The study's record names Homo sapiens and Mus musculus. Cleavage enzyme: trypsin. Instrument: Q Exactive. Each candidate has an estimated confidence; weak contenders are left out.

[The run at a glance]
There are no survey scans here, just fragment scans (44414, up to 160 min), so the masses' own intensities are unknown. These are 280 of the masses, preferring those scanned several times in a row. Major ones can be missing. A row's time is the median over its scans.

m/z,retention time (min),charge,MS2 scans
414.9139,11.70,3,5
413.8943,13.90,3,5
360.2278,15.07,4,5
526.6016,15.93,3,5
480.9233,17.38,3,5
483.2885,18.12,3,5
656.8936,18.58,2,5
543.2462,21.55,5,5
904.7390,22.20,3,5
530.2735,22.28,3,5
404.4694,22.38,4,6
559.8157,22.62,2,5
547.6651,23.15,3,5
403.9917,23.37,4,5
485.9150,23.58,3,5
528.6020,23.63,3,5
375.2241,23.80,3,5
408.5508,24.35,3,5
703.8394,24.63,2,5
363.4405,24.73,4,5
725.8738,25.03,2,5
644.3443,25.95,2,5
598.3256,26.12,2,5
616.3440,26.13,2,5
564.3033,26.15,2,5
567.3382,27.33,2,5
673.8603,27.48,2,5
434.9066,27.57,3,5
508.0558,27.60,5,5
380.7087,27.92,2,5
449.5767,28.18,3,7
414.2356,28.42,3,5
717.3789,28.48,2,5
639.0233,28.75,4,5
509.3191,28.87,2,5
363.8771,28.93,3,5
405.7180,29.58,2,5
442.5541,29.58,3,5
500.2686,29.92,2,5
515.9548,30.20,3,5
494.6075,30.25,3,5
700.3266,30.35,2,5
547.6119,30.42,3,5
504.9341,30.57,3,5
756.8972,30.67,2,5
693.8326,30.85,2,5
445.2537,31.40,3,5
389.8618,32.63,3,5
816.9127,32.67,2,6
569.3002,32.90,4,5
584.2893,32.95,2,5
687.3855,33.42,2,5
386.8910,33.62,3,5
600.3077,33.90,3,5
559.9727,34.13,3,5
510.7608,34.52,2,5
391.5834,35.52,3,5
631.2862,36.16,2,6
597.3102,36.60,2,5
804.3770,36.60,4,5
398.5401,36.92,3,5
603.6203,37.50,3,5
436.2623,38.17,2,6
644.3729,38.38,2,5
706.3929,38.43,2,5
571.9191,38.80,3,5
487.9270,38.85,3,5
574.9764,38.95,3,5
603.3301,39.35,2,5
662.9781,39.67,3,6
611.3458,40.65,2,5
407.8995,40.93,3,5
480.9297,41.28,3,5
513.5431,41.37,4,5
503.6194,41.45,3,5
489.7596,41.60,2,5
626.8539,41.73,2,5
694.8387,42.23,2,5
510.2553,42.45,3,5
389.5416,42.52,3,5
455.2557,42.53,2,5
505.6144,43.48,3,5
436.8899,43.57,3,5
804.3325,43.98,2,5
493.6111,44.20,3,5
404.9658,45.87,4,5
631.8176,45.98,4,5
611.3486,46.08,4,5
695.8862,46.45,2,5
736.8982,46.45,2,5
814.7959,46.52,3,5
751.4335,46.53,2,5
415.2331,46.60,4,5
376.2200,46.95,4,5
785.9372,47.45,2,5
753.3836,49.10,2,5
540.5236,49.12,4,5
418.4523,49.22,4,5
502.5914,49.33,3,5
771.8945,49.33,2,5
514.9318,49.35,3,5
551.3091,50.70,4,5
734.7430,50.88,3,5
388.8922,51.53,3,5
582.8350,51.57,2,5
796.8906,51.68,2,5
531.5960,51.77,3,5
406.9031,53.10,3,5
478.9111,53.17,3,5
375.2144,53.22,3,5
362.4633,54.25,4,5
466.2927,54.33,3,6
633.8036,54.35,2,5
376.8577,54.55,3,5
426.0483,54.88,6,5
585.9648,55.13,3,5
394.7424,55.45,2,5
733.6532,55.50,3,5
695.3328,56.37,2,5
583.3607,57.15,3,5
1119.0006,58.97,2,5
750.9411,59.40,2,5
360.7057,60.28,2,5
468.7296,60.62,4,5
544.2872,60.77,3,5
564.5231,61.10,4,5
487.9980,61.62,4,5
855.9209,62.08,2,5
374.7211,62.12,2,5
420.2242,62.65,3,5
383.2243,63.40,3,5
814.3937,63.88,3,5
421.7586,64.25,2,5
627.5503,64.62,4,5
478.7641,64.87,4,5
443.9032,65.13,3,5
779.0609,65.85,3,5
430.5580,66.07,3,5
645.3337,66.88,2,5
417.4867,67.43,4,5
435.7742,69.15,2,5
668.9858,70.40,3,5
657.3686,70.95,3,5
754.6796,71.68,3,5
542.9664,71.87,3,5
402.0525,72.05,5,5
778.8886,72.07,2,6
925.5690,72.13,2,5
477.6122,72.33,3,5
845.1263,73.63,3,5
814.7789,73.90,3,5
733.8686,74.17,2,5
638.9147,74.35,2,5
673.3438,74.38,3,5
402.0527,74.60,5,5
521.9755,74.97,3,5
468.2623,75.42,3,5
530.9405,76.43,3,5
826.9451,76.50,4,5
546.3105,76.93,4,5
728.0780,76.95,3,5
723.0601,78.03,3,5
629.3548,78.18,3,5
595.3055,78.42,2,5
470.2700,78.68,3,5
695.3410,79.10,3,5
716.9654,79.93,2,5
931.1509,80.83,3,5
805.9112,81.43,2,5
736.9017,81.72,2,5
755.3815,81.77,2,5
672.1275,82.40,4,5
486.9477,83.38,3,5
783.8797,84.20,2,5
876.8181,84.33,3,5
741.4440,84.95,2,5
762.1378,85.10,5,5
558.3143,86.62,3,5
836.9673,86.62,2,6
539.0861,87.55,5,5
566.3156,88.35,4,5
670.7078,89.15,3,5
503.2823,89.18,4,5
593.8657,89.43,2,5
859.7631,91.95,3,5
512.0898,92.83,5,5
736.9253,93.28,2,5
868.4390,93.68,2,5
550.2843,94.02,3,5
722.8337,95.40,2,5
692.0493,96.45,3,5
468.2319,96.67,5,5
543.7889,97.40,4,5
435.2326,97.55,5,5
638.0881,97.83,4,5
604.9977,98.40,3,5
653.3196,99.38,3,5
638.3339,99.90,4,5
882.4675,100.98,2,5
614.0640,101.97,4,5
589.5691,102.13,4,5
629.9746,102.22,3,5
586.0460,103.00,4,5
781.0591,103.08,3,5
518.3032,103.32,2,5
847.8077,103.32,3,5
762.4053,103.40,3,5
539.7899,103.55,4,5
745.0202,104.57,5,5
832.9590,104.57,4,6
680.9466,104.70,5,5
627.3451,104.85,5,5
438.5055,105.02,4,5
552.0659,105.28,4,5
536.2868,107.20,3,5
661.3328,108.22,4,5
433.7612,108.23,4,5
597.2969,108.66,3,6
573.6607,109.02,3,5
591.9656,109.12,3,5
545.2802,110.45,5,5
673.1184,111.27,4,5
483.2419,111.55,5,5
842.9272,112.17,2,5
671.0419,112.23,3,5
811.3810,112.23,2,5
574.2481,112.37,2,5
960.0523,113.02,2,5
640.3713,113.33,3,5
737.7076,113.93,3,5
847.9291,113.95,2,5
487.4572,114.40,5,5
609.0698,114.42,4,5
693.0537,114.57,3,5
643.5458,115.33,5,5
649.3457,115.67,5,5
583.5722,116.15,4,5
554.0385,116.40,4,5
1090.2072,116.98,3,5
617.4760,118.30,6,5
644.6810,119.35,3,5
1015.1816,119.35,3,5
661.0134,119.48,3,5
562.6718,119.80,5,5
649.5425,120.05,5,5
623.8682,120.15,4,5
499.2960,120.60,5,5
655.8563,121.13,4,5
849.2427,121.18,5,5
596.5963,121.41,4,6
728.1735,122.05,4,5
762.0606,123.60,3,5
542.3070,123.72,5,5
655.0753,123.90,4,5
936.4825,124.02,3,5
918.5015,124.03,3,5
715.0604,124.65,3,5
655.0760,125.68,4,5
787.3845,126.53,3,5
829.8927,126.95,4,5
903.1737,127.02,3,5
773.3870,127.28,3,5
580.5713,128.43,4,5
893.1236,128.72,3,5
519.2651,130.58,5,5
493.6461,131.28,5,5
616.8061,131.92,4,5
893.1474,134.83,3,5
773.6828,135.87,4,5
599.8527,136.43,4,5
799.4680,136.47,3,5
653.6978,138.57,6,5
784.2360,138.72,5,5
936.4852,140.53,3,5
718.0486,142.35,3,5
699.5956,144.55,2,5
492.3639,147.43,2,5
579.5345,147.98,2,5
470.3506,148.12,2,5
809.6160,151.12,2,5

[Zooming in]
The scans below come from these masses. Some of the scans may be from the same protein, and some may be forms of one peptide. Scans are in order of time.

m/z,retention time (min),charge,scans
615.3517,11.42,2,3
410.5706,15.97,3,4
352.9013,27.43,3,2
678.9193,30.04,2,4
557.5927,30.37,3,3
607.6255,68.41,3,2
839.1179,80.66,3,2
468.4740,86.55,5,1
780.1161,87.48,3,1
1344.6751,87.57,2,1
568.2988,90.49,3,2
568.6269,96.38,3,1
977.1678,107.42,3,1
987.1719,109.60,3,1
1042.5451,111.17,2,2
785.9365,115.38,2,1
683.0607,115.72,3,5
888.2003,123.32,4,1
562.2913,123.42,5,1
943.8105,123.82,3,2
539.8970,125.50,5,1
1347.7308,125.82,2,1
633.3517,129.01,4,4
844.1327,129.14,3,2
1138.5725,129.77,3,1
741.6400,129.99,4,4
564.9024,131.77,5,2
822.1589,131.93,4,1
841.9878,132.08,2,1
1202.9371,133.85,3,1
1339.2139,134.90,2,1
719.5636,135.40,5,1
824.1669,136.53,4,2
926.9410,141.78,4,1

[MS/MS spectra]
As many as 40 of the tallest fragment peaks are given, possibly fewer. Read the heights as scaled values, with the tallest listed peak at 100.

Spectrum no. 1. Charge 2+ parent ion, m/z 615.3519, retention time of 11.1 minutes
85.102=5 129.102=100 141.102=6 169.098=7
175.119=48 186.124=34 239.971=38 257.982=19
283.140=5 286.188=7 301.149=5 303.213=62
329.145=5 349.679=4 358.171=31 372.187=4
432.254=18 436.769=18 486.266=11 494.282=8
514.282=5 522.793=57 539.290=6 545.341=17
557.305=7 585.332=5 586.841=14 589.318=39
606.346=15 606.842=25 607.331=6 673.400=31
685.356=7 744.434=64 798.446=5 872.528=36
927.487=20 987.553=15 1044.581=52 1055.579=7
Ion assignments:
y1 +R: 175.119
y2 +K: 303.213
y3 +E: 432.254
y4 +I: 545.341
y5 +Q: 673.400
y6 +A: 744.434
y7 +K: 872.528
y7++: 436.769
y8 +D: 987.553
y8++: 494.282
y9 +G: 1044.581
y9++: 522.793
y10++ +K: 586.841
b2 +GK: 186.124
b4 +GD: 358.171
b5 +K: 486.266
b6 +A: 557.305
b7 +Q: 685.356
b8 +I: 798.446
b9 +E: 927.487
b10 +K: 1055.579
y2-NH3: 286.188
y9-NH3++: 514.282
b2-NH3: 169.098
b6-H2O: 539.290
prec-H2O++: 606.346
prec-NH3++: 606.842
int(KGD): 301.149
int(GDKA): 372.187
Proposed peptides:
#1 GKGDKAQIEKR (99%)

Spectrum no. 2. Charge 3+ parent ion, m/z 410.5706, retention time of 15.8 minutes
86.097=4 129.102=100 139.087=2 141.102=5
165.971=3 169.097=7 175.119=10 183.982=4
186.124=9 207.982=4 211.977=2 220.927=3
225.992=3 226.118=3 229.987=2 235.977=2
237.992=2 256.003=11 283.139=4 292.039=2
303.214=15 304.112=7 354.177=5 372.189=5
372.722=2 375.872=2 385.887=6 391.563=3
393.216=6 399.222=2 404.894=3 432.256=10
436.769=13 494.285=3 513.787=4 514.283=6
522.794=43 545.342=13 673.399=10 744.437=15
The same neutral mass as scan 1, in a different charge state, but 5 min later. Shared peaks include that scan's y2, y3, y4, y5, y6, y7++, y8++ and y9++.
Ion assignments:
y1 +R: 175.119
y2 +K: 303.214
y3 +E: 432.256
y4 +I: 545.342
y5 +Q: 673.399
y6 +A: 744.437
y6++: 372.722
y7++ +K: 436.769
y8++ +D: 494.285
y9++ +G: 522.794
y10+++ +K: 391.563
b2 +GK: 186.124
y9-H2O++: 513.787
y9-NH3++: 514.283
b2-NH3: 169.097
b3-NH3: 226.118
prec-NH3+++: 404.894
int(GDKA): 372.189
L/I immonium: 86.097
Proposed peptides:
#1 GKGDKAQIEKR (99%)

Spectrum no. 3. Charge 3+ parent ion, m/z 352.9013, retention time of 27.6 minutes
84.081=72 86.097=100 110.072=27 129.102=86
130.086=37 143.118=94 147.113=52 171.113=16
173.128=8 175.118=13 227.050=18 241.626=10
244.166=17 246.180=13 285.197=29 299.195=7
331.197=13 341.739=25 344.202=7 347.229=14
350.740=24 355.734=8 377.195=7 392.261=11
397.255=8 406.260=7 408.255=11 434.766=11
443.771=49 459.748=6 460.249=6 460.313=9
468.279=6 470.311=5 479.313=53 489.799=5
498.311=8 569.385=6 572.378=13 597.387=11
Ion assignments:
y1 +K: 147.113
y2 +V: 246.180
y3 +T: 347.229
y4 +I: 460.313
y9++: 479.313
b5: 498.311
b6 +V: 597.387
b6++: 299.195
b7++ +I: 355.734
b8++ +T: 406.260
y1-NH3: 130.086
y9-H2O++: 470.311
b8-H2O++: 397.255
a2: 129.102
a6: 569.385
K-NH3 immonium: 84.081
L/I immonium: 86.097
Proposed peptides:
#1 VGRKGVITVK (99%)

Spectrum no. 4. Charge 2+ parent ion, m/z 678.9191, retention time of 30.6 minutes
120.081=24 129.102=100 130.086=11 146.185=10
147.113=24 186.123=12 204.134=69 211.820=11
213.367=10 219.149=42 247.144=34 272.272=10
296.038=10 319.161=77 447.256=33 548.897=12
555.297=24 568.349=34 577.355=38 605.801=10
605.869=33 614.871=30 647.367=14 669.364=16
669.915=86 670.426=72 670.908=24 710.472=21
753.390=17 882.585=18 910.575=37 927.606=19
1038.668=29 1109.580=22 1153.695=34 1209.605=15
Ion assignments:
y1 +K: 147.113
y2 +G: 204.134
y3 +D: 319.161
y4 +K: 447.256
y6 +TV: 647.367
b7: 710.472
b9 +TV: 910.575
b10 +K: 1038.668
b11 +D: 1153.695
b11++: 577.355
b12++ +G: 605.869
y1-NH3: 130.086
y2-H2O: 186.123
b11-H2O++: 568.349
a2: 129.102
a9: 882.585
prec-H2O++: 669.915
Proposed peptides:
#1 VGRKGVITVKDGK (90%)

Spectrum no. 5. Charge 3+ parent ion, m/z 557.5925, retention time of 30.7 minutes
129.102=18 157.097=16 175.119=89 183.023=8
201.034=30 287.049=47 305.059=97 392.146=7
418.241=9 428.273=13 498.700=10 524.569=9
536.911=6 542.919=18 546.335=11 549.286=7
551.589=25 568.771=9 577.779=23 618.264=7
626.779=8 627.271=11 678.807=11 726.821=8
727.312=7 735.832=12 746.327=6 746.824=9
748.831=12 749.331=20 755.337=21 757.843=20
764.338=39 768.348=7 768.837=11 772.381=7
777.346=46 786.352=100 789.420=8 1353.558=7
Ion assignments:
y1 +R: 175.119
y3 +KD: 418.241
y4 +K: 546.335
y6 +NE: 789.420
y9++ +VE(+37.95)V: 577.779
y11++ +SD: 678.807
y13++ +GT: 757.843
y14++ +G: 786.352
y14+++: 524.569
b2 +VG: 157.097
b12++: 627.271
b14++ +KD: 748.831
y9-H2O++: 568.771
y10-NH3++: 626.779
y13-NH3++: 749.331
y14-H2O++: 777.346
b12-H2O++: 618.264
a2: 129.102
prec-H2O+++: 551.589
Proposed peptides:
#1 VGGTSDVEVNEKKDR with a calcium ion in place of two protons (+37.947 Da); the site is not settled (90%)

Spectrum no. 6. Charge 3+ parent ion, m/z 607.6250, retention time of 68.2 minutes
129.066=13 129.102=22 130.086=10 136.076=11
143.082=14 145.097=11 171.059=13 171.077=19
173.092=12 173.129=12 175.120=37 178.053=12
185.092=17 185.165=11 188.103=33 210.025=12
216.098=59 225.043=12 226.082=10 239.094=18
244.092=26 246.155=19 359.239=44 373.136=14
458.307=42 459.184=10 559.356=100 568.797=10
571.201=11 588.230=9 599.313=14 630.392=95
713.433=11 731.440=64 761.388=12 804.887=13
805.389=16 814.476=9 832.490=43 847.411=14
Ion assignments:
y1 +R: 175.120
y2 +A: 246.155
y3 +L: 359.239
y4 +V: 458.307
y5 +T: 559.356
y6 +A: 630.392
y7 +T: 731.440
y8 +T: 832.490
b2 +NT: 216.098
b4 +NE: 459.184
b5 +E: 588.230
y7-H2O: 713.433
y8-H2O: 814.476
b5-NH3: 571.201
a2: 188.103
int(AG): 129.066
int(TA-CO): 145.097
int(TA): 173.092
int(NE-H2O): 226.082
int(NE): 244.092
int(NEE): 373.136
Proposed peptides:
#1 NTNEEAGDGTTTATVLAR (99%)

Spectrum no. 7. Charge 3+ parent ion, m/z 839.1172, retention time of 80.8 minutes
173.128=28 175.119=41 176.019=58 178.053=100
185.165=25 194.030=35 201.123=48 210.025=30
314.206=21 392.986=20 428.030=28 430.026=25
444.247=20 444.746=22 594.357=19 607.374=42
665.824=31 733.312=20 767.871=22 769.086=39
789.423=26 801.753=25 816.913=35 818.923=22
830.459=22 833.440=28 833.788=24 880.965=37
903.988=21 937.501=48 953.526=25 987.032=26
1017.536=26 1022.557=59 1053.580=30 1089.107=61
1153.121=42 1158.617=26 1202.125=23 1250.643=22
Ion assignments:
y1 +R: 175.119
y6: 789.423
y7++ +V: 444.746
y8 +E: 1017.536
y15++: 816.913
y16++ +K: 880.965
y17++ +L: 937.501
y18++ +V: 987.032
y19++ +A: 1022.557
b2 +LS: 201.123
a2: 173.128
prec-NH3+++: 833.440
Proposed peptides:
#1 LSDGVAVLKVGGTSDVEVNEKKDR (90%)

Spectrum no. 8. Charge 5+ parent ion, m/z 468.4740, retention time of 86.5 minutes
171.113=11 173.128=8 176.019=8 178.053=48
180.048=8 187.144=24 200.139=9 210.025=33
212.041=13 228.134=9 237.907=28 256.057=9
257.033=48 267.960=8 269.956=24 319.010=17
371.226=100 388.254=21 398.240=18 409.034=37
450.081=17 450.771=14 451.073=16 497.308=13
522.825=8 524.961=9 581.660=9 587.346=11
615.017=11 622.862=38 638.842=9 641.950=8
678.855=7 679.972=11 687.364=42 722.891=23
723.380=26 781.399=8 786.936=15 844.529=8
Ion assignments:
y3 +QLK: 388.254
y7++: 450.771
y11++: 638.842
y12++ +P: 687.364
y13++ +A: 722.891
y14++ +K: 786.936
y14+++: 524.961
y16+++ +AV: 581.660
b4: 398.240
b5 +V: 497.308
y3-NH3: 371.226
y12-NH3++: 678.855
b11-H2O++: 522.825
Proposed peptides:
#1 VGLQVVAVKAPGFGDNRKNQLK (90%)

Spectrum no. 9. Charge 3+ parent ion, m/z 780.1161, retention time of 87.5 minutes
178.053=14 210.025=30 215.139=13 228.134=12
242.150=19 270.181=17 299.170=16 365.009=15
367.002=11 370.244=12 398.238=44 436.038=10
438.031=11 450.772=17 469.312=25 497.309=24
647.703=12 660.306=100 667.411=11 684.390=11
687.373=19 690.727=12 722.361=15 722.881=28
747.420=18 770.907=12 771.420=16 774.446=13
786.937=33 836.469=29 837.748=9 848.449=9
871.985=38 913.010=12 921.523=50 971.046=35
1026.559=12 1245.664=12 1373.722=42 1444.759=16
The same neutral mass as scan 8, in a different charge state. Recurring here: scan 8's b4, b5, y7++, y12++, y13++ and y14++.
Ion assignments:
y7++: 450.772
y12: 1373.722
y12++: 687.373
y13 +A: 1444.759
y13++: 722.881
y14++ +K: 786.937
y15++ +V: 836.469
y16++ +A: 871.985
y17++ +V: 921.523
y18++ +V: 971.046
b3 +VGL: 270.181
b4 +Q: 398.238
b5 +V: 497.309
b7 +VA: 667.411
y3-H2O: 370.244
y17-NH3++: 913.010
y19-NH3++: 1026.559
a5: 469.312
prec-NH3+++: 774.446
int(QV): 228.134
int(LQ): 242.150
int(GLQ): 299.170
Proposed peptides:
#1 VGLQVVAVKAPGFGDNRKNQLK (90%)

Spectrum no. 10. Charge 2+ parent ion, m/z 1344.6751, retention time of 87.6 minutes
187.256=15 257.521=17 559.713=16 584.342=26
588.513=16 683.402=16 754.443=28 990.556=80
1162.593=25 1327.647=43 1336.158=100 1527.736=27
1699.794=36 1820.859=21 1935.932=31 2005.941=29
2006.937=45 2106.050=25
Ion assignments:
y10: 990.556
y12 +GD: 1162.593
y18: 1820.859
y20 +AN: 2005.941
b5: 584.342
b6 +V: 683.402
b7 +A: 754.443
prec-NH3++: 1336.158
y20 iso1: 2006.937
Proposed peptides:
#1 KLVQDVANNTNEEAGDGTTTATVLAR (60%)
#2 none of these (40%)

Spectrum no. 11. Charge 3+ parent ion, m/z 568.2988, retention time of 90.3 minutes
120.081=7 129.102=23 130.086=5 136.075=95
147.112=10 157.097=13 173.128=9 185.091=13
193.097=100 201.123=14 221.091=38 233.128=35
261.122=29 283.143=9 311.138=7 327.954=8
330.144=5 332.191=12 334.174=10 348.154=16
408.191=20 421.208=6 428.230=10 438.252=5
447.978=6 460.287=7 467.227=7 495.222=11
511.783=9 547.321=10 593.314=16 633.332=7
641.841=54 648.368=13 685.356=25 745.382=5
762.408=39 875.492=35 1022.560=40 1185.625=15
Ion assignments:
y1 +K: 147.112
y3 +GQ: 332.191
y4 +K: 460.287
y5 +S: 547.321
y6 +T: 648.368
y7 +N: 762.408
y8 +I: 875.492
y8++: 438.252
y9 +F: 1022.560
y9++: 511.783
y10 +Y: 1185.625
y10++: 593.314
y11++ +P: 641.841
y12++ +S: 685.356
b2 +GY: 221.091
b3 +I: 334.174
b4 +S: 421.208
y1-H2O: 129.102
y1-NH3: 130.086
y7-NH3: 745.382
y11-NH3++: 633.332
a2: 193.097
int(SP-CO): 157.097
int(IS-CO): 173.128
int(SP): 185.091
int(IS): 201.123
int(PY-CO): 233.128
int(PY): 261.122
int(YF-CO): 283.143
int(YF): 311.138
int(SPY-H2O): 330.144
int(SPY): 348.154
int(PYF): 408.191
int(SPYF): 495.222
F immonium: 120.081
Y immonium: 136.075
Proposed peptides:
#1 GYISPYFINTSKGQK (99%)

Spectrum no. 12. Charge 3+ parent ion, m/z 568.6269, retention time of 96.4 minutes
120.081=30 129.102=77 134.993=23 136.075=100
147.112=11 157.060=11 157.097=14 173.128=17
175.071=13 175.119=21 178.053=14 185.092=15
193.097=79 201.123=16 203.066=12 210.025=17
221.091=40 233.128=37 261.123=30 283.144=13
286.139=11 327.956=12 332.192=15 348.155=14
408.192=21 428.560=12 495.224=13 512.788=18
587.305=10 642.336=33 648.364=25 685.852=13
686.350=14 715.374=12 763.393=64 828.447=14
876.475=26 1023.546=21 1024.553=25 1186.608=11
Relative to scan 11, the neutral mass is about 0.98 Da heavier. Recurring here: that scan's b2, y1, y3 and y6. Moved by the same mass, divided by the ion's charge: scan 11's y7 to 763.393, y8 to 876.475, y9 to 1023.546, y10 to 1186.608, y11++ to 642.336.
Ion assignments:
y1 +K: 147.112
y3 +GQ: 332.192
y6 +TSK: 648.364
y7 +N(+0.98): 763.393
y8 +I: 876.475
y9 +F: 1023.546
y10 +Y: 1186.608
y11++ +P: 642.336
y12++ +S: 685.852
b2 +GY: 221.091
y1-H2O: 129.102
a2: 193.097
int(SP-CO): 157.097
int(IS-CO): 173.128
int(SP): 185.092
int(IS): 201.123
int(PY-CO): 233.128
int(PY): 261.123
int(SPY): 348.155
int(PYF): 408.192
int(SPYF): 495.224
F immonium: 120.081
Y immonium: 136.075
y12++ iso1: 686.350
y9 iso1: 1024.553
Proposed peptides:
#1 GYISPYFIN(+0.98)TSKGQK (99%)

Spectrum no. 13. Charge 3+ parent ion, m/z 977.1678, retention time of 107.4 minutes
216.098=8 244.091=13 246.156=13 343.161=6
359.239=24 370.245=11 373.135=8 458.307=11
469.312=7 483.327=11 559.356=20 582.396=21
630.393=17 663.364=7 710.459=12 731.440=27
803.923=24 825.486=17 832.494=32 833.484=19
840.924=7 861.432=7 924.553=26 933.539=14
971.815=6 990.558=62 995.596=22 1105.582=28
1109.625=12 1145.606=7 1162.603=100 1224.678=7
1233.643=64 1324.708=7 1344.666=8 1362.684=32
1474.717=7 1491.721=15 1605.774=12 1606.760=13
Against scan 6, this peptide measures about 1108.63 Da heavier. Shared peaks include scan 6's y2, y3, y4, y5, y6, y7 and y8. Shifted by that mass: that scan's b2 to 1324.708 (b13 here).
Ion assignments:
y2 +AR: 246.156
y3 +L: 359.239
y4 +V: 458.307
y5 +T: 559.356
y6 +A: 630.393
y7 +T: 731.440
y8 +T: 832.494
y9 +T: 933.539
y10 +G: 990.558
y11 +D: 1105.582
y12 +G: 1162.603
y13 +A: 1233.643
y14 +E: 1362.684
y15 +E: 1491.721
y16 +N: 1605.774
y26++: 1344.666
b4: 370.245
b5 +L: 483.327
b6 +V: 582.396
b7 +Q: 710.459
b8 +D: 825.486
b9 +V: 924.553
b10 +A: 995.596
b11 +N: 1109.625
b13 +NT: 1324.708
y15-NH3: 1474.717
int(NT): 216.098
int(QD): 244.091
int(VQD): 343.161
int(NEE): 373.135
int(KLVQ): 469.312
Proposed peptides:
#1 IGAKLVQDVANNTNEEAGDGTTTATVLAR (99%)

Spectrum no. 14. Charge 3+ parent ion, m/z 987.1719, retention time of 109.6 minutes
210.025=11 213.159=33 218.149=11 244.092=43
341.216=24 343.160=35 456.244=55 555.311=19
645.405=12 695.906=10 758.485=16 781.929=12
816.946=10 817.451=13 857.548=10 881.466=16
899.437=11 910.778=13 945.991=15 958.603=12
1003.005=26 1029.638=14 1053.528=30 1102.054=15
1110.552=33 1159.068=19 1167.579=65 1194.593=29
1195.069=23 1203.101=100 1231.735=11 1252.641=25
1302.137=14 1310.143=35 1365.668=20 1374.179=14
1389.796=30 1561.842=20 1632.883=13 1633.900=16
Ion assignments:
y2 +AK: 218.149
y6: 645.405
y7 +L: 758.485
y8 +V: 857.548
y9 +T: 958.603
y10 +A: 1029.638
y12 +TT: 1231.735
y14 +GT: 1389.796
y16 +GD: 1561.842
y17 +A: 1632.883
y17++: 816.946
y18++ +E: 881.466
y19++ +E: 945.991
y20++ +N: 1003.005
y21++ +T: 1053.528
y22++ +N: 1110.552
y23++ +N: 1167.579
y24++ +A: 1203.101
y25++ +V: 1252.641
y26++ +D: 1310.143
y27++ +Q: 1374.179
b2 +LV: 213.159
b3 +Q: 341.216
b4 +D: 456.244
b5 +V: 555.311
y22-NH3++: 1102.054
y23-NH3++: 1159.068
y24-NH3++: 1194.593
y27-NH3++: 1365.668
int(QD): 244.092
int(VQD): 343.160
y17++ iso1: 817.451
y17 iso1: 1633.900
Proposed peptides:
#1 LVQDVANNTNEEAGDGTTTATVLARSIAK (99%)

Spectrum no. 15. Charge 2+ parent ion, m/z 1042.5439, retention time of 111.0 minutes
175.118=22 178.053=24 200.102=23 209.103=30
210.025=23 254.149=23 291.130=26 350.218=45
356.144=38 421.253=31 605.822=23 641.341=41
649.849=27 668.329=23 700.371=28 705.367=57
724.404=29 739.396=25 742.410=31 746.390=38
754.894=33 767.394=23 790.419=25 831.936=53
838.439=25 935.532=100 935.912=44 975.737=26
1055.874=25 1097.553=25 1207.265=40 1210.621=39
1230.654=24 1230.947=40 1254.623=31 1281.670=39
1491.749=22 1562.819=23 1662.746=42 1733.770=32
Ion assignments:
y3 +SAN: 291.130
b7: 742.410
b10 +PEE: 1097.553
b11 +I: 1210.621
b11++: 605.822
b12 +A: 1281.670
b12++: 641.341
b13++ +Q: 705.367
b14++ +V: 754.894
b15++ +A: 790.419
b7-H2O: 724.404
b14-NH3: 1491.749
b14-NH3++: 746.390
b15-NH3: 1562.819
b16-H2O++: 831.936
int(PEE): 356.144
int(PEEIAQ): 668.329
Proposed peptides:
#1 QSKPVTTPEEIAQVATISAN (90%)

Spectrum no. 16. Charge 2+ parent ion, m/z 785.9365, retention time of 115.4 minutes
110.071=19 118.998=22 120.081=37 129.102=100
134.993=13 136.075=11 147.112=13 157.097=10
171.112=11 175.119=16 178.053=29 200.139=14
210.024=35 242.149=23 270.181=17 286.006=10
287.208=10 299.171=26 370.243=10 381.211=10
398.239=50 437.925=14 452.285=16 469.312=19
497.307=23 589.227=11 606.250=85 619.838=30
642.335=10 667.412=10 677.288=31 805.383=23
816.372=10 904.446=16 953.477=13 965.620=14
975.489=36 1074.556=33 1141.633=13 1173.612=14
Relative to scan 9, this peptide measures about 767.47 Da lighter. Shared peaks include that scan's b3, b4, b5 and b7. Shifted by that mass: scan 9's y12 to 606.250 (y6 here), y13 to 677.288 (y7 here).
Ion assignments:
y6: 606.250
y7 +A: 677.288
y8 +K: 805.383
y9 +V: 904.446
y10 +A: 975.489
y11 +V: 1074.556
b2 +VG: 157.097
b3 +L: 270.181
b4 +Q: 398.239
b5 +V: 497.307
b7 +VA: 667.412
b10 +VKA: 965.620
y6-NH3: 589.227
y13-H2O++: 642.335
b4-NH3: 381.211
a2: 129.102
a4: 370.243
a5: 469.312
int(GL): 171.112
int(KA): 200.139
int(LQ): 242.149
int(GLQ): 299.171
F immonium: 120.081
Proposed peptides:
#1 VGLQVVAVKAPGFGDN (99%)

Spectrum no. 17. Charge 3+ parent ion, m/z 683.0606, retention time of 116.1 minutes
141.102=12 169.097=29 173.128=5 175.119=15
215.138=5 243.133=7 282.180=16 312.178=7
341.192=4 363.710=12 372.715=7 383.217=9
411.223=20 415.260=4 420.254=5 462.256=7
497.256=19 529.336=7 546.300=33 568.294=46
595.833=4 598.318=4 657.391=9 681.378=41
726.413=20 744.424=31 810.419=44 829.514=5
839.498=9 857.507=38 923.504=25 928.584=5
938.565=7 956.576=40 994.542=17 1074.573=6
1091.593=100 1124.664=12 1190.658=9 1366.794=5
Ion assignments:
y1 +R: 175.119
y2 +H: 312.178
y3 +A: 383.217
y4 +N: 497.256
y5 +A: 568.294
y6 +I: 681.378
y6++: 341.192
y7 +E: 810.419
y8 +L: 923.504
y8++: 462.256
y9 +A: 994.542
y10 +P: 1091.593
y10++: 546.300
y11 +V: 1190.658
y11++: 595.833
b5: 529.336
b6 +Q: 657.391
b7 +S: 744.424
b7++: 372.715
b8 +I: 857.507
b9 +V: 956.576
b11 +PA: 1124.664
b13 +LE: 1366.794
y10-NH3: 1074.573
b7-H2O: 726.413
b7-H2O++: 363.710
b8-H2O: 839.498
b8-H2O++: 420.254
b9-H2O: 938.565
a8: 829.514
a9: 928.584
int(PA-CO): 141.102
int(PA): 169.097
int(LE-CO): 215.138
int(LE): 243.133
int(PAL): 282.180
int(PALE): 411.223
Proposed peptides:
#1 KISSIQSIVPALEIANAHR (99%)

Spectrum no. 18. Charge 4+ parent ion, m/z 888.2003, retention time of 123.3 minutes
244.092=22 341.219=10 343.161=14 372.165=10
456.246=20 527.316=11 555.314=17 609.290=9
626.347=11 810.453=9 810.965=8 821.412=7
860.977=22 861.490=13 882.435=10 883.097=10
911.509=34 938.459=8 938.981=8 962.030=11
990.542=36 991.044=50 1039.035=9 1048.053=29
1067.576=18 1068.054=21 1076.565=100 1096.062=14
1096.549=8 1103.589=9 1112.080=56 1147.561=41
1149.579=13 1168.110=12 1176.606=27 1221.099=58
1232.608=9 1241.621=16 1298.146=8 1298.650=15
Against scan 14, the neutral mass is about 590.28 Da heavier. Recurring here: scan 14's b3, b4 and b5. Moved by the same mass, divided by the ion's charge: scan 14's y17++ to 1112.080 (y22++ here), y18++ to 1176.606 (y23++ here), y20++ to 1298.146 (y25++ here).
Ion assignments:
y5: 609.290
y15++: 810.453
y16++ +T: 860.977
y17++ +T: 911.509
y18++ +T: 962.030
y19++ +G: 990.542
y20++ +D: 1048.053
y21++ +G: 1076.565
y22++ +A: 1112.080
y23++ +E: 1176.606
y25++ +NE: 1298.146
b3 +LVQ: 341.219
b4 +D: 456.246
b5 +V: 555.314
b6 +A: 626.347
y21-NH3++: 1068.054
y24-NH3++: 1232.608
b9-NH3: 938.459
a5: 527.316
int(QD): 244.092
int(VQD): 343.161
y19++ iso1: 991.044
y25++ iso1: 1298.650
Proposed peptides:
#1 LVQDVANNTNEEAGDGTTTATVLARSIAKEGFEK (90%)

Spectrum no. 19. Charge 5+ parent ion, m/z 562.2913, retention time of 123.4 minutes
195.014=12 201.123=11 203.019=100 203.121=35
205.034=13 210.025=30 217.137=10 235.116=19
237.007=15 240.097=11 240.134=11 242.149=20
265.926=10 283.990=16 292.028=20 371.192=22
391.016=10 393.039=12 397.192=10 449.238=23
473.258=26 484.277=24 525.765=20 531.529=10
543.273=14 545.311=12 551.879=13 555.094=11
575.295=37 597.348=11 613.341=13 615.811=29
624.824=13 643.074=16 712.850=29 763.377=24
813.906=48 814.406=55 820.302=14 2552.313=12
Ion assignments:
y11++: 712.850
y12++ +T: 763.377
y13++ +T: 813.906
b2 +IQ: 242.149
b3 +E: 371.192
b4 +I: 484.277
y13++ iso1: 814.406
Proposed peptides:
#1 IQEIIEQLDVTTSEYEKEKLNER (90%)

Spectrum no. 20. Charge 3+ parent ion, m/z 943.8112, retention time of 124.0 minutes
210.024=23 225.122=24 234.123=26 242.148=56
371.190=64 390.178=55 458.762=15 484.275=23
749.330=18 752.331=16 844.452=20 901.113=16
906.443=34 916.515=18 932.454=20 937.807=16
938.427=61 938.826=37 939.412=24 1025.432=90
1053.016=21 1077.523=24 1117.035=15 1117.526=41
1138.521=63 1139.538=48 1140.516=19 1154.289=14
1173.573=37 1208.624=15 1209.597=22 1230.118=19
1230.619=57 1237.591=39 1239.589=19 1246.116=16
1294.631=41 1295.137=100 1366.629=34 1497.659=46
Ion assignments:
y7: 916.515
y7++: 458.762
y9 +YE: 1208.624
y18++: 1117.035
y19++ +I: 1173.573
y20++ +I: 1230.118
y21++ +E: 1294.631
b2 +IQ: 242.148
b3 +E: 371.190
b4 +I: 484.275
b2-NH3: 225.122
prec-H2O+++: 937.807
y21++ iso1: 1295.137
Proposed peptides:
#1 IQEIIEQLDVTTSEYEKEKLNER plus a sodium ion in place of a proton (+21.982 Da), site not determined (40%)
#2 none of these (60%)

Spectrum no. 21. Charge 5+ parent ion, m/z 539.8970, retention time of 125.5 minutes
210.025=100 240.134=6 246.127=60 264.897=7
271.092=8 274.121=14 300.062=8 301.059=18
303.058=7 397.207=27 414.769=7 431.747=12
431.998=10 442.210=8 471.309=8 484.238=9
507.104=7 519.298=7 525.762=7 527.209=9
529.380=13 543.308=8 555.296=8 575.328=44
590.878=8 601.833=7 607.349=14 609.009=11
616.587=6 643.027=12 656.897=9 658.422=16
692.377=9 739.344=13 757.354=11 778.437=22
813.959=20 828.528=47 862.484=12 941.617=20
Ion assignments:
y4: 529.380
y5 +E: 658.422
y7 +GI: 828.528
y7++: 414.769
y8 +I: 941.617
y8++: 471.309
y11++ +DQK: 656.897
y13++ +NE: 778.437
y13+++: 519.298
y14++ +A: 813.959
y15++ +P: 862.484
y15+++: 575.328
y16+++ +T: 609.009
b2 +C(+57.02)I: 274.121
b4 +PA: 442.210
b5 +L: 555.296
b7 +DS: 757.354
y10-NH3++: 590.878
b7-H2O: 739.344
a2: 246.127
int(PALD): 397.207
int(PALDS): 484.238
int(PANED): 527.209
Proposed peptides:
#1 C(+57.02)IPALDSLTPANEDQKIGIEIIKR via the M+1 peak (99%)

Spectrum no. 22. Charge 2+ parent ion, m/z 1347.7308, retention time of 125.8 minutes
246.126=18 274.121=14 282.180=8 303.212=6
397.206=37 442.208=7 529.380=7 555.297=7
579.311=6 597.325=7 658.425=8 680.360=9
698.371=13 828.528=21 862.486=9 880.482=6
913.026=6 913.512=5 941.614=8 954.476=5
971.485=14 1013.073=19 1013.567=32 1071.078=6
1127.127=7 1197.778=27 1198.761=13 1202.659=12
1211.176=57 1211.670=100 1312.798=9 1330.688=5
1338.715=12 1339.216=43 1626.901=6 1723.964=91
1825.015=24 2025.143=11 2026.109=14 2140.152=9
Ion assignments:
y2 +KR: 303.212
y4 +II: 529.380
y5 +E: 658.425
y7 +GI: 828.528
y8 +I: 941.614
y10 +QK: 1197.778
y11 +D: 1312.798
y14 +ANE: 1626.901
y15 +P: 1723.964
y15++: 862.486
y16 +T: 1825.015
y18 +SL: 2025.143
y18++: 1013.073
y19 +D: 2140.152
y20++ +L: 1127.127
y22++ +PA: 1211.176
b2 +C(+57.02)I: 274.121
b4 +PA: 442.208
b5 +L: 555.297
b9: 971.485
y22-NH3++: 1202.659
a2: 246.126
prec-H2O++: 1338.715
prec-NH3++: 1339.216
int(IPA): 282.180
int(PALD): 397.206
int(PALDSL): 597.325
y18++ iso1: 1013.567
y22++ iso1: 1211.670
Proposed peptides:
#1 C(+57.02)IPALDSLTPANEDQKIGIEIIKR (99%)

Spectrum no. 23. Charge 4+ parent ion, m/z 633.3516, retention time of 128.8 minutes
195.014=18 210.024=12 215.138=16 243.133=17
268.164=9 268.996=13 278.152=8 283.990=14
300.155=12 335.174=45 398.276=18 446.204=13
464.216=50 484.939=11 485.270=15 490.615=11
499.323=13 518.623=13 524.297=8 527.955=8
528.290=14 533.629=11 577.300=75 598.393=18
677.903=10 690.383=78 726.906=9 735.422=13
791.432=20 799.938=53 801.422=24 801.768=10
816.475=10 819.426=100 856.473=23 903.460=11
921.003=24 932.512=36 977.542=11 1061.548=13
Ion assignments:
y2 +MK: 278.152
y3 +G: 335.174
y4 +E: 464.216
y5 +I: 577.300
y6 +I: 690.383
y7 +E: 819.426
y8 +L: 932.512
y9 +E: 1061.548
y22+++: 801.422
b4: 398.276
b5 +T: 499.323
b6 +V: 598.393
b13++: 677.903
b14++ +D: 735.422
b14+++: 490.615
b15++ +E: 799.938
b15+++: 533.629
b16++ +L: 856.473
b17++ +E: 921.003
b18++ +I: 977.542
y4-H2O: 446.204
b3-NH3: 268.164
b14-NH3++: 726.906
b15-NH3++: 791.432
int(IT): 215.138
int(EL): 243.133
int(IEG): 300.155
Proposed peptides:
#1 KGVITVKDGKTLNDELEIIEGMK (99%)

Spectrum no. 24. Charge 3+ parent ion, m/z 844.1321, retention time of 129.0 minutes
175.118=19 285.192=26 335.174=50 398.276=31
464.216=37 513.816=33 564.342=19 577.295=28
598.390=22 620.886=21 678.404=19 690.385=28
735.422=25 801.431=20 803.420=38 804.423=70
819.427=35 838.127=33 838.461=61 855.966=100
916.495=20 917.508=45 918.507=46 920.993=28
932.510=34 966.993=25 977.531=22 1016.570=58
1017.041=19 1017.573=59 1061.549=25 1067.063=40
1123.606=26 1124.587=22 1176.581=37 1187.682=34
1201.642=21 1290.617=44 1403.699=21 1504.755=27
The same neutral mass as scan 23, in a different charge state and at about the same time. The peaks in common include that scan's b18++, y3, y4, y5, y6, y7, y8 and y9.
Ion assignments:
y3 +GMK: 335.174
y4 +E: 464.216
y5 +I: 577.295
y6 +I: 690.385
y7 +E: 819.427
y8 +L: 932.510
y9 +E: 1061.549
y10 +D: 1176.581
y11 +N: 1290.617
y12 +L: 1403.699
y13 +T: 1504.755
y17++: 966.993
y19++ +TV: 1067.063
y20++ +I: 1123.606
y22++ +GV: 1201.642
b3 +KGV: 285.192
b4 +I: 398.276
b6 +TV: 598.390
b10++: 513.816
b11++ +T: 564.342
b12++ +L: 620.886
b14++ +ND: 735.422
b17++ +ELE: 920.993
b18++ +I: 977.531
y7-H2O: 801.431
prec-H2O+++: 838.127
prec-NH3+++: 838.461
Proposed peptides:
#1 KGVITVKDGKTLNDELEIIEGMK (99%)

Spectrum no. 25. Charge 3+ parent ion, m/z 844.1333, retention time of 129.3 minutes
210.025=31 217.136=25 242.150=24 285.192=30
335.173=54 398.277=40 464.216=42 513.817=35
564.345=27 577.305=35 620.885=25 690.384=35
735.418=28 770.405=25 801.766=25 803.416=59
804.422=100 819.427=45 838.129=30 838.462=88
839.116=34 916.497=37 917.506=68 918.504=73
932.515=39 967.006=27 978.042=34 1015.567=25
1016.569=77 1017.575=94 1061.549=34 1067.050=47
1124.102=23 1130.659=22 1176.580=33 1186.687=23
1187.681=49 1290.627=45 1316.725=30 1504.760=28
Same neutral mass as scan 23, at another charge and at about the same time. The peaks in common include that scan's b14++, y3, y4, y5, y6, y7, y8 and y9.
Ion assignments:
y3 +GMK: 335.173
y4 +E: 464.216
y5 +I: 577.305
y6 +I: 690.384
y7 +E: 819.427
y8 +L: 932.515
y9 +E: 1061.549
y10 +D: 1176.580
y11 +N: 1290.627
y13 +TL: 1504.760
y17++: 967.006
y19++ +TV: 1067.050
b3 +KGV: 285.192
b4 +I: 398.277
b10++: 513.817
b11++ +T: 564.345
b12++ +L: 620.885
b14++ +ND: 735.418
prec-H2O+++: 838.129
prec-NH3+++: 838.462
Proposed peptides:
#1 KGVITVKDGKTLNDELEIIEGMK (99%)

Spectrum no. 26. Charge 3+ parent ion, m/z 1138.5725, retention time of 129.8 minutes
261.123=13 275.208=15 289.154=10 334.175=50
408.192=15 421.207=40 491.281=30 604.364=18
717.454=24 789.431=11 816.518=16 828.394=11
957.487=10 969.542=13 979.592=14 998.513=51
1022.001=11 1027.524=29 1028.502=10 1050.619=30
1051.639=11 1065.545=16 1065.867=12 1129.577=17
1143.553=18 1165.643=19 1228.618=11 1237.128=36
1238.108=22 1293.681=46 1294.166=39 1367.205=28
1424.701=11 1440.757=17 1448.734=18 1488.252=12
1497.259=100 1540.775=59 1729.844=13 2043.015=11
Relative to scan 11, the neutral mass is about 1710.82 Da heavier. Recurring here: that scan's b3 and b4. Shifted by that mass, divided by the ion's charge: that scan's y3 to 2043.015 (y17 here), y9++ to 1367.205 (y23++ here), y10++ to 1448.734 (y24++ here), y11++ to 1497.259 (y25++ here), y12++ to 1540.775 (y26++ here).
Ion assignments:
y2 +KK: 275.208
y4 +SE: 491.281
y5 +L: 604.364
y6 +L: 717.454
y7 +V: 816.518
y8 +Y: 979.592
y9 +A: 1050.619
y10 +D: 1165.643
y12 +FQ: 1440.757
y14 +C(+57.02)E: 1729.844
y17 +GQK: 2043.015
y17++: 1022.001
y19++ +SK: 1129.577
y21++ +NT: 1237.128
y23++ +FI: 1367.205
y24++ +Y: 1448.734
y25++ +P: 1497.259
y26++ +S: 1540.775
y26+++: 1027.524
b3 +GYI: 334.175
b4 +S: 421.207
b7 +PYF: 828.394
y21-NH3++: 1228.618
y25-H2O++: 1488.252
int(PY): 261.123
int(PYF): 408.192
Proposed peptides:
#1 GYISPYFINTSKGQKC(+57.02)EFQDAYVLLSEKK (99%)

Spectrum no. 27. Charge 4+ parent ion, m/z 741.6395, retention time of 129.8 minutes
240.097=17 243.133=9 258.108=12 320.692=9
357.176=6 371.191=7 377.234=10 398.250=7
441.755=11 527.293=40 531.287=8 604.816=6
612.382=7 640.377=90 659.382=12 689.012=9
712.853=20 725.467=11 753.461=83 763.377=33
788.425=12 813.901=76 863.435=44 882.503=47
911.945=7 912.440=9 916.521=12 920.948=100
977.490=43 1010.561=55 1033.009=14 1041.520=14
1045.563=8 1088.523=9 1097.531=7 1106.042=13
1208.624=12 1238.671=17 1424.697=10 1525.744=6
Against scan 19, the neutral mass is about 156.11 Da heavier. The peaks in common include scan 19's y11++, y12++ and y13++. Shifted by that mass: scan 19's b2 to 398.250 (b3 here), b3 to 527.293 (b4 here), b4 to 640.377 (b5 here).
Ion assignments:
y4: 531.287
y5 +K: 659.382
y6 +E: 788.425
y7 +K: 916.521
y8 +E: 1045.563
y9 +Y: 1208.624
y9++: 604.816
y11 +SE: 1424.697
y11++: 712.853
y12 +T: 1525.744
y12++: 763.377
y13++ +T: 813.901
y14++ +V: 863.435
y15++ +D: 920.948
y16++ +L: 977.490
y17++ +Q: 1041.520
y18++ +E: 1106.042
b3 +RIQ: 398.250
b4 +E: 527.293
b5 +I: 640.377
b5++: 320.692
b6 +I: 753.461
b6++: 377.234
b7 +E: 882.503
b7++: 441.755
b8 +Q: 1010.561
b10 +LD: 1238.671
y15-H2O++: 911.945
y15-NH3++: 912.440
y17-NH3++: 1033.009
y18-NH3++: 1097.531
a5: 612.382
a6: 725.467
int(QE-H2O): 240.097
int(EI): 243.133
int(QE): 258.108
int(QLD): 357.176
int(IQE): 371.191
Proposed peptides:
#1 RIQEIIEQLDVTTSEYEKEKLNER (99%)

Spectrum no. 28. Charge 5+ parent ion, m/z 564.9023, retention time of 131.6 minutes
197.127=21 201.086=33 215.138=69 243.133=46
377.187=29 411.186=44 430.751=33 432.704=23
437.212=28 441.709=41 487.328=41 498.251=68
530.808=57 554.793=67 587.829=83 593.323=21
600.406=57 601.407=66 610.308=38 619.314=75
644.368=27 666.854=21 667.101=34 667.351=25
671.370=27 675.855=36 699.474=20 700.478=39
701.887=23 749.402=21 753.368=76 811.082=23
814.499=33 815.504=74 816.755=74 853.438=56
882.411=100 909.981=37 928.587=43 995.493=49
Ion assignments:
y3 +FDR: 437.212
y6 +GMK: 753.368
y6++: 377.187
y7 +E: 882.411
y7++: 441.709
y8 +I: 995.493
y8++: 498.251
y9++ +I: 554.793
y10++ +E: 619.314
y11++ +L: 675.855
b13++: 671.370
y7-H2O++: 432.704
y10-H2O++: 610.308
y11-H2O++: 666.854
y11-H2O++ iso1: 667.351
Proposed peptides:
#1 GVITVKDGKTLNDELEIIEGMKFDR (90%)

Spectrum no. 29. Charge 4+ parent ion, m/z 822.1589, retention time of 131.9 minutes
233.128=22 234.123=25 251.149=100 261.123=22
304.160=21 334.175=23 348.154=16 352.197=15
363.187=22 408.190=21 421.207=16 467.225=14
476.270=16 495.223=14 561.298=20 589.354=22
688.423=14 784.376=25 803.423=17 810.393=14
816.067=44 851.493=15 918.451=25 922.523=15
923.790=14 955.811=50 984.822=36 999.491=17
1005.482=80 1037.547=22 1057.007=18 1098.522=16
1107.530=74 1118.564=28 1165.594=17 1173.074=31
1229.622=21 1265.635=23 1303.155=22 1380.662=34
Compared with scan 26, this peptide measures about 128.09 Da lighter. The peaks in common include that scan's b3 and b4. Shifted by that mass: that scan's y4 to 363.187 (y3 here), y5 to 476.270 (y4 here), y6 to 589.354 (y5 here), y7 to 688.423 (y6 here), y8 to 851.493 (y7 here).
Ion assignments:
y3 +SEK: 363.187
y4 +L: 476.270
y5 +L: 589.354
y6 +V: 688.423
y7 +Y: 851.493
y8 +A: 922.523
y9 +D: 1037.547
y10 +Q: 1165.594
y20++: 1173.074
y21++ +I: 1229.622
y22++ +F: 1303.155
y24+++ +PY: 955.811
y25+++ +S: 984.822
b3 +GYI: 334.175
b4 +S: 421.207
y18-NH3++: 1057.007
y19-NH3++: 1107.530
int(PY-CO): 233.128
int(PY): 261.123
int(SPY): 348.154
int(PYF): 408.190
int(SPYF): 495.223
Proposed peptides:
#1 GYISPYFINTSKGQKC(+57.02)EFQDAYVLLSEK (90%)

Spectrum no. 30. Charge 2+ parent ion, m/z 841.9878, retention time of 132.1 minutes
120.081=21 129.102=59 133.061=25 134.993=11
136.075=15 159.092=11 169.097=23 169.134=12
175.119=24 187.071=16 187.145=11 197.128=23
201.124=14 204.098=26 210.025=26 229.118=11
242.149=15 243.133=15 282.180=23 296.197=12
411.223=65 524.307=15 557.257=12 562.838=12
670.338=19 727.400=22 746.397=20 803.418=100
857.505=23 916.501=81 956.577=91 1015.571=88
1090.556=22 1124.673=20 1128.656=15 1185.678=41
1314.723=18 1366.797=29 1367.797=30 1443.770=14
Relative to scan 17, this peptide measures about 364.20 Da lighter. Recurring here: that scan's b8, b9, b11 and b13. Shifted by that mass: scan 17's y4 to 133.061 (y1 here), y5 to 204.098 (y2 here), y10 to 727.400 (y7 here).
Ion assignments:
y1 +N: 133.061
y2 +A: 204.098
y7: 727.400
b8: 857.505
b9 +V: 956.577
b11 +PA: 1124.673
b11++: 562.838
b13 +LE: 1366.797
y2-NH3: 187.071
int(PAL): 282.180
int(PALE): 411.223
int(PALEI): 524.307
b13 iso1: 1367.797
Proposed peptides:
#1 KISSIQSIVPALEIAN (90%)

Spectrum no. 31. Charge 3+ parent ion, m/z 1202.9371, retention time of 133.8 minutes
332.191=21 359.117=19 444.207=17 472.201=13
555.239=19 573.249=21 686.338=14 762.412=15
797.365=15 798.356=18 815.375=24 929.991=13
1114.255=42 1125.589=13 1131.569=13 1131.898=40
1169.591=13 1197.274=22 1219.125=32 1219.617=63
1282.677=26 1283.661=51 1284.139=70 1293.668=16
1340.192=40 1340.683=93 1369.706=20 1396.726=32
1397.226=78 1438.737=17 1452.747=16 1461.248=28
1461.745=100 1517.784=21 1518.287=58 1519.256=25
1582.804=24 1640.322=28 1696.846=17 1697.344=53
Ion assignments:
y3 +GQK: 332.191
y7: 762.412
y11: 1282.677
y12 +S: 1369.706
y16++: 929.991
y21++: 1219.125
y22++ +E: 1283.661
y23++ +I: 1340.192
y24++ +I: 1396.726
y25++ +E: 1461.248
y26++ +L: 1517.784
y29++ +NDE: 1696.846
y29+++: 1131.569
b4: 444.207
b5 +E: 573.249
b6 +L: 686.338
b7 +E: 815.375
y25-NH3++: 1452.747
b5-H2O: 555.239
b7-H2O: 797.365
b7-NH3: 798.356
b22-H2O++: 1284.139
prec-NH3+++: 1197.274
int(NDE): 359.117
int(LNDE): 472.201
y29+++ iso1: 1131.898
y21++ iso1: 1219.617
y23++ iso1: 1340.683
y24++ iso1: 1397.226
y26++ iso1: 1518.287
y29++ iso1: 1697.344
Proposed peptides:
#1 TLNDELEIIEGMKFDRGYISPYFINTSKGQK (90%)

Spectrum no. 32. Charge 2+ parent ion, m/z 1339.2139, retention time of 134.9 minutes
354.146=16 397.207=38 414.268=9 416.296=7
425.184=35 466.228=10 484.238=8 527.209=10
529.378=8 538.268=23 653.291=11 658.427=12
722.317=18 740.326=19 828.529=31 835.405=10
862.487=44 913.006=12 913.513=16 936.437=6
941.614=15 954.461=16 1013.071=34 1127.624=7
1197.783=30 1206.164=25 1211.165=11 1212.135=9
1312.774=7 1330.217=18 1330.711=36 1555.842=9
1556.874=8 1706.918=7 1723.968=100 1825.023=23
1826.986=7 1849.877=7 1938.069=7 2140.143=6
Compared with scan 22, this peptide measures about 17.03 Da lighter. Shared peaks include scan 22's y10, y11, y15, y15++, y16, y18++, y19 and y22++. Moved by the same mass: that scan's b4 to 425.184, b5 to 538.268, b9 to 954.461.
Ion assignments:
y3 +IKR: 416.296
y4 +I: 529.378
y5 +E: 658.427
y7 +GI: 828.529
y8 +I: 941.614
y10 +QK: 1197.783
y11 +D: 1312.774
y15: 1723.968
y15++: 862.487
y16 +T: 1825.023
y16++: 913.006
y17 +L: 1938.069
y18++ +S: 1013.071
y19 +D: 2140.143
y22++ +PAL: 1211.165
b3 +C(+39.99)IP: 354.146
b4 +A: 425.184
b5 +L: 538.268
b6 +D: 653.291
b7 +S: 740.326
b9 +LT: 954.461
b17: 1849.877
y15-NH3: 1706.918
b7-H2O: 722.317
b8-H2O: 835.405
b9-H2O: 936.437
prec-H2O++: 1330.217
prec-NH3++: 1330.711
int(PALD): 397.207
int(PALDS): 484.238
int(PANED): 527.209
y16++ iso1: 913.513
Proposed peptides:
#1 C(+39.99)IPALDSLTPANEDQKIGIEIIKR (75%)
#2 none of these (25%)

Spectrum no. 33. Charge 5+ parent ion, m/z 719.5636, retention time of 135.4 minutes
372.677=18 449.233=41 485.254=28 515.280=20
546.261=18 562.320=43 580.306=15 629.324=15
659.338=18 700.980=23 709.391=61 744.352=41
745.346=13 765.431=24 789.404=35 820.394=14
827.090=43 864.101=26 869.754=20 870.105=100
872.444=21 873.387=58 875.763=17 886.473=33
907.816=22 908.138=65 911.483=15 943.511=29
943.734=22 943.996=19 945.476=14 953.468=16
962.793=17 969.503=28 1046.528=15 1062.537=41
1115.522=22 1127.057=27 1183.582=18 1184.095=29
Ion assignments:
y4: 449.233
y5 +I: 562.320
y6 +F: 709.391
y7 +Y: 872.444
y8 +P: 969.503
y8++: 485.254
y18++: 1062.537
y19++ +E: 1127.057
y20++ +I: 1183.582
y20+++: 789.404
y21+++ +I: 827.090
y22+++ +E: 870.105
y23+++ +L: 907.816
b5: 515.280
b6 +N: 629.324
b7 +D: 744.352
b7++: 372.677
b8 +E: 873.387
b10 +LE: 1115.522
b23+++: 875.763
Proposed peptides:
#1 DGKTLNDELEIIEGMKFDRGYISPYFINTSK (90%)

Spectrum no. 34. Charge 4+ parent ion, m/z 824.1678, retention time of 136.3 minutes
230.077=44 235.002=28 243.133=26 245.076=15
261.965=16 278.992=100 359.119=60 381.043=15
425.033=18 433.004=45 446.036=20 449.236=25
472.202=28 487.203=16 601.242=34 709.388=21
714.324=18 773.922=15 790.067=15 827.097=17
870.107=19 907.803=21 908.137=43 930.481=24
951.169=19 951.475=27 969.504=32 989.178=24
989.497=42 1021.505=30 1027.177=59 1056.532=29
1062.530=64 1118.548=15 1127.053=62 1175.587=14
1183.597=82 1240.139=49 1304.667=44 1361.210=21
Against scan 33, this peptide measures about 300.14 Da lighter. Recurring here: scan 33's y6, y8, y18++, y19++, y20++, y21+++, y22+++ and y23+++.
Ion assignments:
y4: 449.236
y6 +FI: 709.388
y8 +PY: 969.504
y9 +S: 1056.532
y18++: 1062.530
y19++ +E: 1127.053
y20++ +I: 1183.597
y21++ +I: 1240.139
y21+++: 827.097
y22++ +E: 1304.667
y22+++: 870.107
y23++ +L: 1361.210
y23+++: 907.803
y26+++ +NDE: 1027.177
y19-NH3++: 1118.548
int(ND): 230.077
int(EL): 243.133
int(DE): 245.076
int(NDE): 359.119
int(LNDE): 472.202
int(DELE): 487.203
y23+++ iso1: 908.137
Proposed peptides:
#1 TLNDELEIIEGMKFDRGYISPYFINTSK (90%)

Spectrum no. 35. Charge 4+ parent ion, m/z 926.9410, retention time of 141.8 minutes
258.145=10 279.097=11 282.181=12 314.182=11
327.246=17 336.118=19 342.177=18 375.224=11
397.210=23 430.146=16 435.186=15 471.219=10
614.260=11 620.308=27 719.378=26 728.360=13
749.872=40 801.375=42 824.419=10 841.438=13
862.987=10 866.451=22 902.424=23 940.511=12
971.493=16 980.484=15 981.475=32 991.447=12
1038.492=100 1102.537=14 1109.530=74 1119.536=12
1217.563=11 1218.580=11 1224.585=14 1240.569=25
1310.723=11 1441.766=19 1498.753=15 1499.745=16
Ion assignments:
y3 +VEK: 375.224
y5 +NM: 620.308
y6 +V: 719.378
y7 +F: 866.451
y8 +D: 981.475
y9 +G: 1038.492
y10 +A: 1109.530
y11 +M: 1240.569
b4: 342.177
b5 +E: 471.219
b8 +GSL: 728.360
b9 +I: 841.438
b10 +V: 940.511
b13 +EKI: 1310.723
b14 +M: 1441.766
b19++: 980.484
y2-H2O: 258.145
b9-NH3: 824.419
b19-H2O++: 971.493
b24-NH3++: 1224.585
a4: 314.182
int(YD): 279.097
int(GYD): 336.118
int(VGYD): 435.186
Proposed peptides:
#1 NAGVEGSLIVEKIMQSSSEVGYDAMAGDFVNMVEK (90%)

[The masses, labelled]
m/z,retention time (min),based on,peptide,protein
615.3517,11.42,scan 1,GKGDKAQIEKR,HSPD1
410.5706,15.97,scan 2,GKGDKAQIEKR,HSPD1
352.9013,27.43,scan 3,VGRKGVITVK,HSPD1
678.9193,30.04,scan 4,VGRKGVITVKDGK,HSPD1
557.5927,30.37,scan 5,"VGGTSDVEVNEKKDR and a calcium ion in place of two protons (+37.947 Da), position not fixed by the fragments",HSPD1
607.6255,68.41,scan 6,NTNEEAGDGTTTATVLAR,HSPD1
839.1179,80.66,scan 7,LSDGVAVLKVGGTSDVEVNEKKDR,HSPD1
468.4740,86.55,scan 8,VGLQVVAVKAPGFGDNRKNQLK,HSPD1
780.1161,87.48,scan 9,VGLQVVAVKAPGFGDNRKNQLK,HSPD1
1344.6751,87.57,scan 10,KLVQDVANNTNEEAGDGTTTATVLAR (uncertain),"HSPD1, if the peptide is right"
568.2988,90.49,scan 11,GYISPYFINTSKGQK,HSPD1
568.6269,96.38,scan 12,GYISPYFIN(+0.98)TSKGQK,HSPD1
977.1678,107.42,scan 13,IGAKLVQDVANNTNEEAGDGTTTATVLAR,HSPD1
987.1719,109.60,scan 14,LVQDVANNTNEEAGDGTTTATVLARSIAK,HSPD1
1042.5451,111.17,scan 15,QSKPVTTPEEIAQVATISAN,HSPD1
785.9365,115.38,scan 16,VGLQVVAVKAPGFGDN,HSPD1
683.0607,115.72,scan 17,KISSIQSIVPALEIANAHR,HSPD1
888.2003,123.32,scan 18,LVQDVANNTNEEAGDGTTTATVLARSIAKEGFEK,HSPD1
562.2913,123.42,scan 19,IQEIIEQLDVTTSEYEKEKLNER,HSPD1
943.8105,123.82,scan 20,IQEIIEQLDVTTSEYEKEKLNER with a sodium ion in place of a proton (+21.982 Da) (unlocalised) (only a guess),"HSPD1, if the peptide is right"
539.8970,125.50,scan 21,C(+57.02)IPALDSLTPANEDQKIGIEIIKR via the M+1 peak,HSPD1
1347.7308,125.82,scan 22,C(+57.02)IPALDSLTPANEDQKIGIEIIKR,HSPD1
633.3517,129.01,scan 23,KGVITVKDGKTLNDELEIIEGMK,HSPD1
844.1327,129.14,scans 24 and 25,KGVITVKDGKTLNDELEIIEGMK,HSPD1
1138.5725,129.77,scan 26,GYISPYFINTSKGQKC(+57.02)EFQDAYVLLSEKK,HSPD1
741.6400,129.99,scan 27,RIQEIIEQLDVTTSEYEKEKLNER,HSPD1
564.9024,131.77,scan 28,GVITVKDGKTLNDELEIIEGMKFDR,HSPD1
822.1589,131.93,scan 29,GYISPYFINTSKGQKC(+57.02)EFQDAYVLLSEK,HSPD1
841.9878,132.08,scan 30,KISSIQSIVPALEIAN,HSPD1
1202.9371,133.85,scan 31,TLNDELEIIEGMKFDRGYISPYFINTSKGQK,HSPD1
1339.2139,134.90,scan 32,C(+39.99)IPALDSLTPANEDQKIGIEIIKR (uncertain),"HSPD1, if the peptide is right"
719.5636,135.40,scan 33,DGKTLNDELEIIEGMKFDRGYISPYFINTSK,HSPD1
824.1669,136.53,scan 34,TLNDELEIIEGMKFDRGYISPYFINTSK,HSPD1
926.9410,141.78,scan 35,NAGVEGSLIVEKIMQSSSEVGYDAMAGDFVNMVEK,HSPD1

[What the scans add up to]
- Scans 1, 2, 3, 4, 5, 6, 7, 8, 9, 11, 12, 13, 14, 15, 16, 17, 18, 19, 21, 22, 23, 24, 25, 26, 27, 28, 29, 30, 31, 33, 34 and 35: 26 peptides of 60 kDa heat shock protein, mitochondrial (HSPD1, P10809). These scans cover residues 93-130, 158-177, 193-268, 293-314, 360-393, 397-420, 447-470 and 482-516 of its 573 residues. Scans 10, 20 and 32 may belong here too.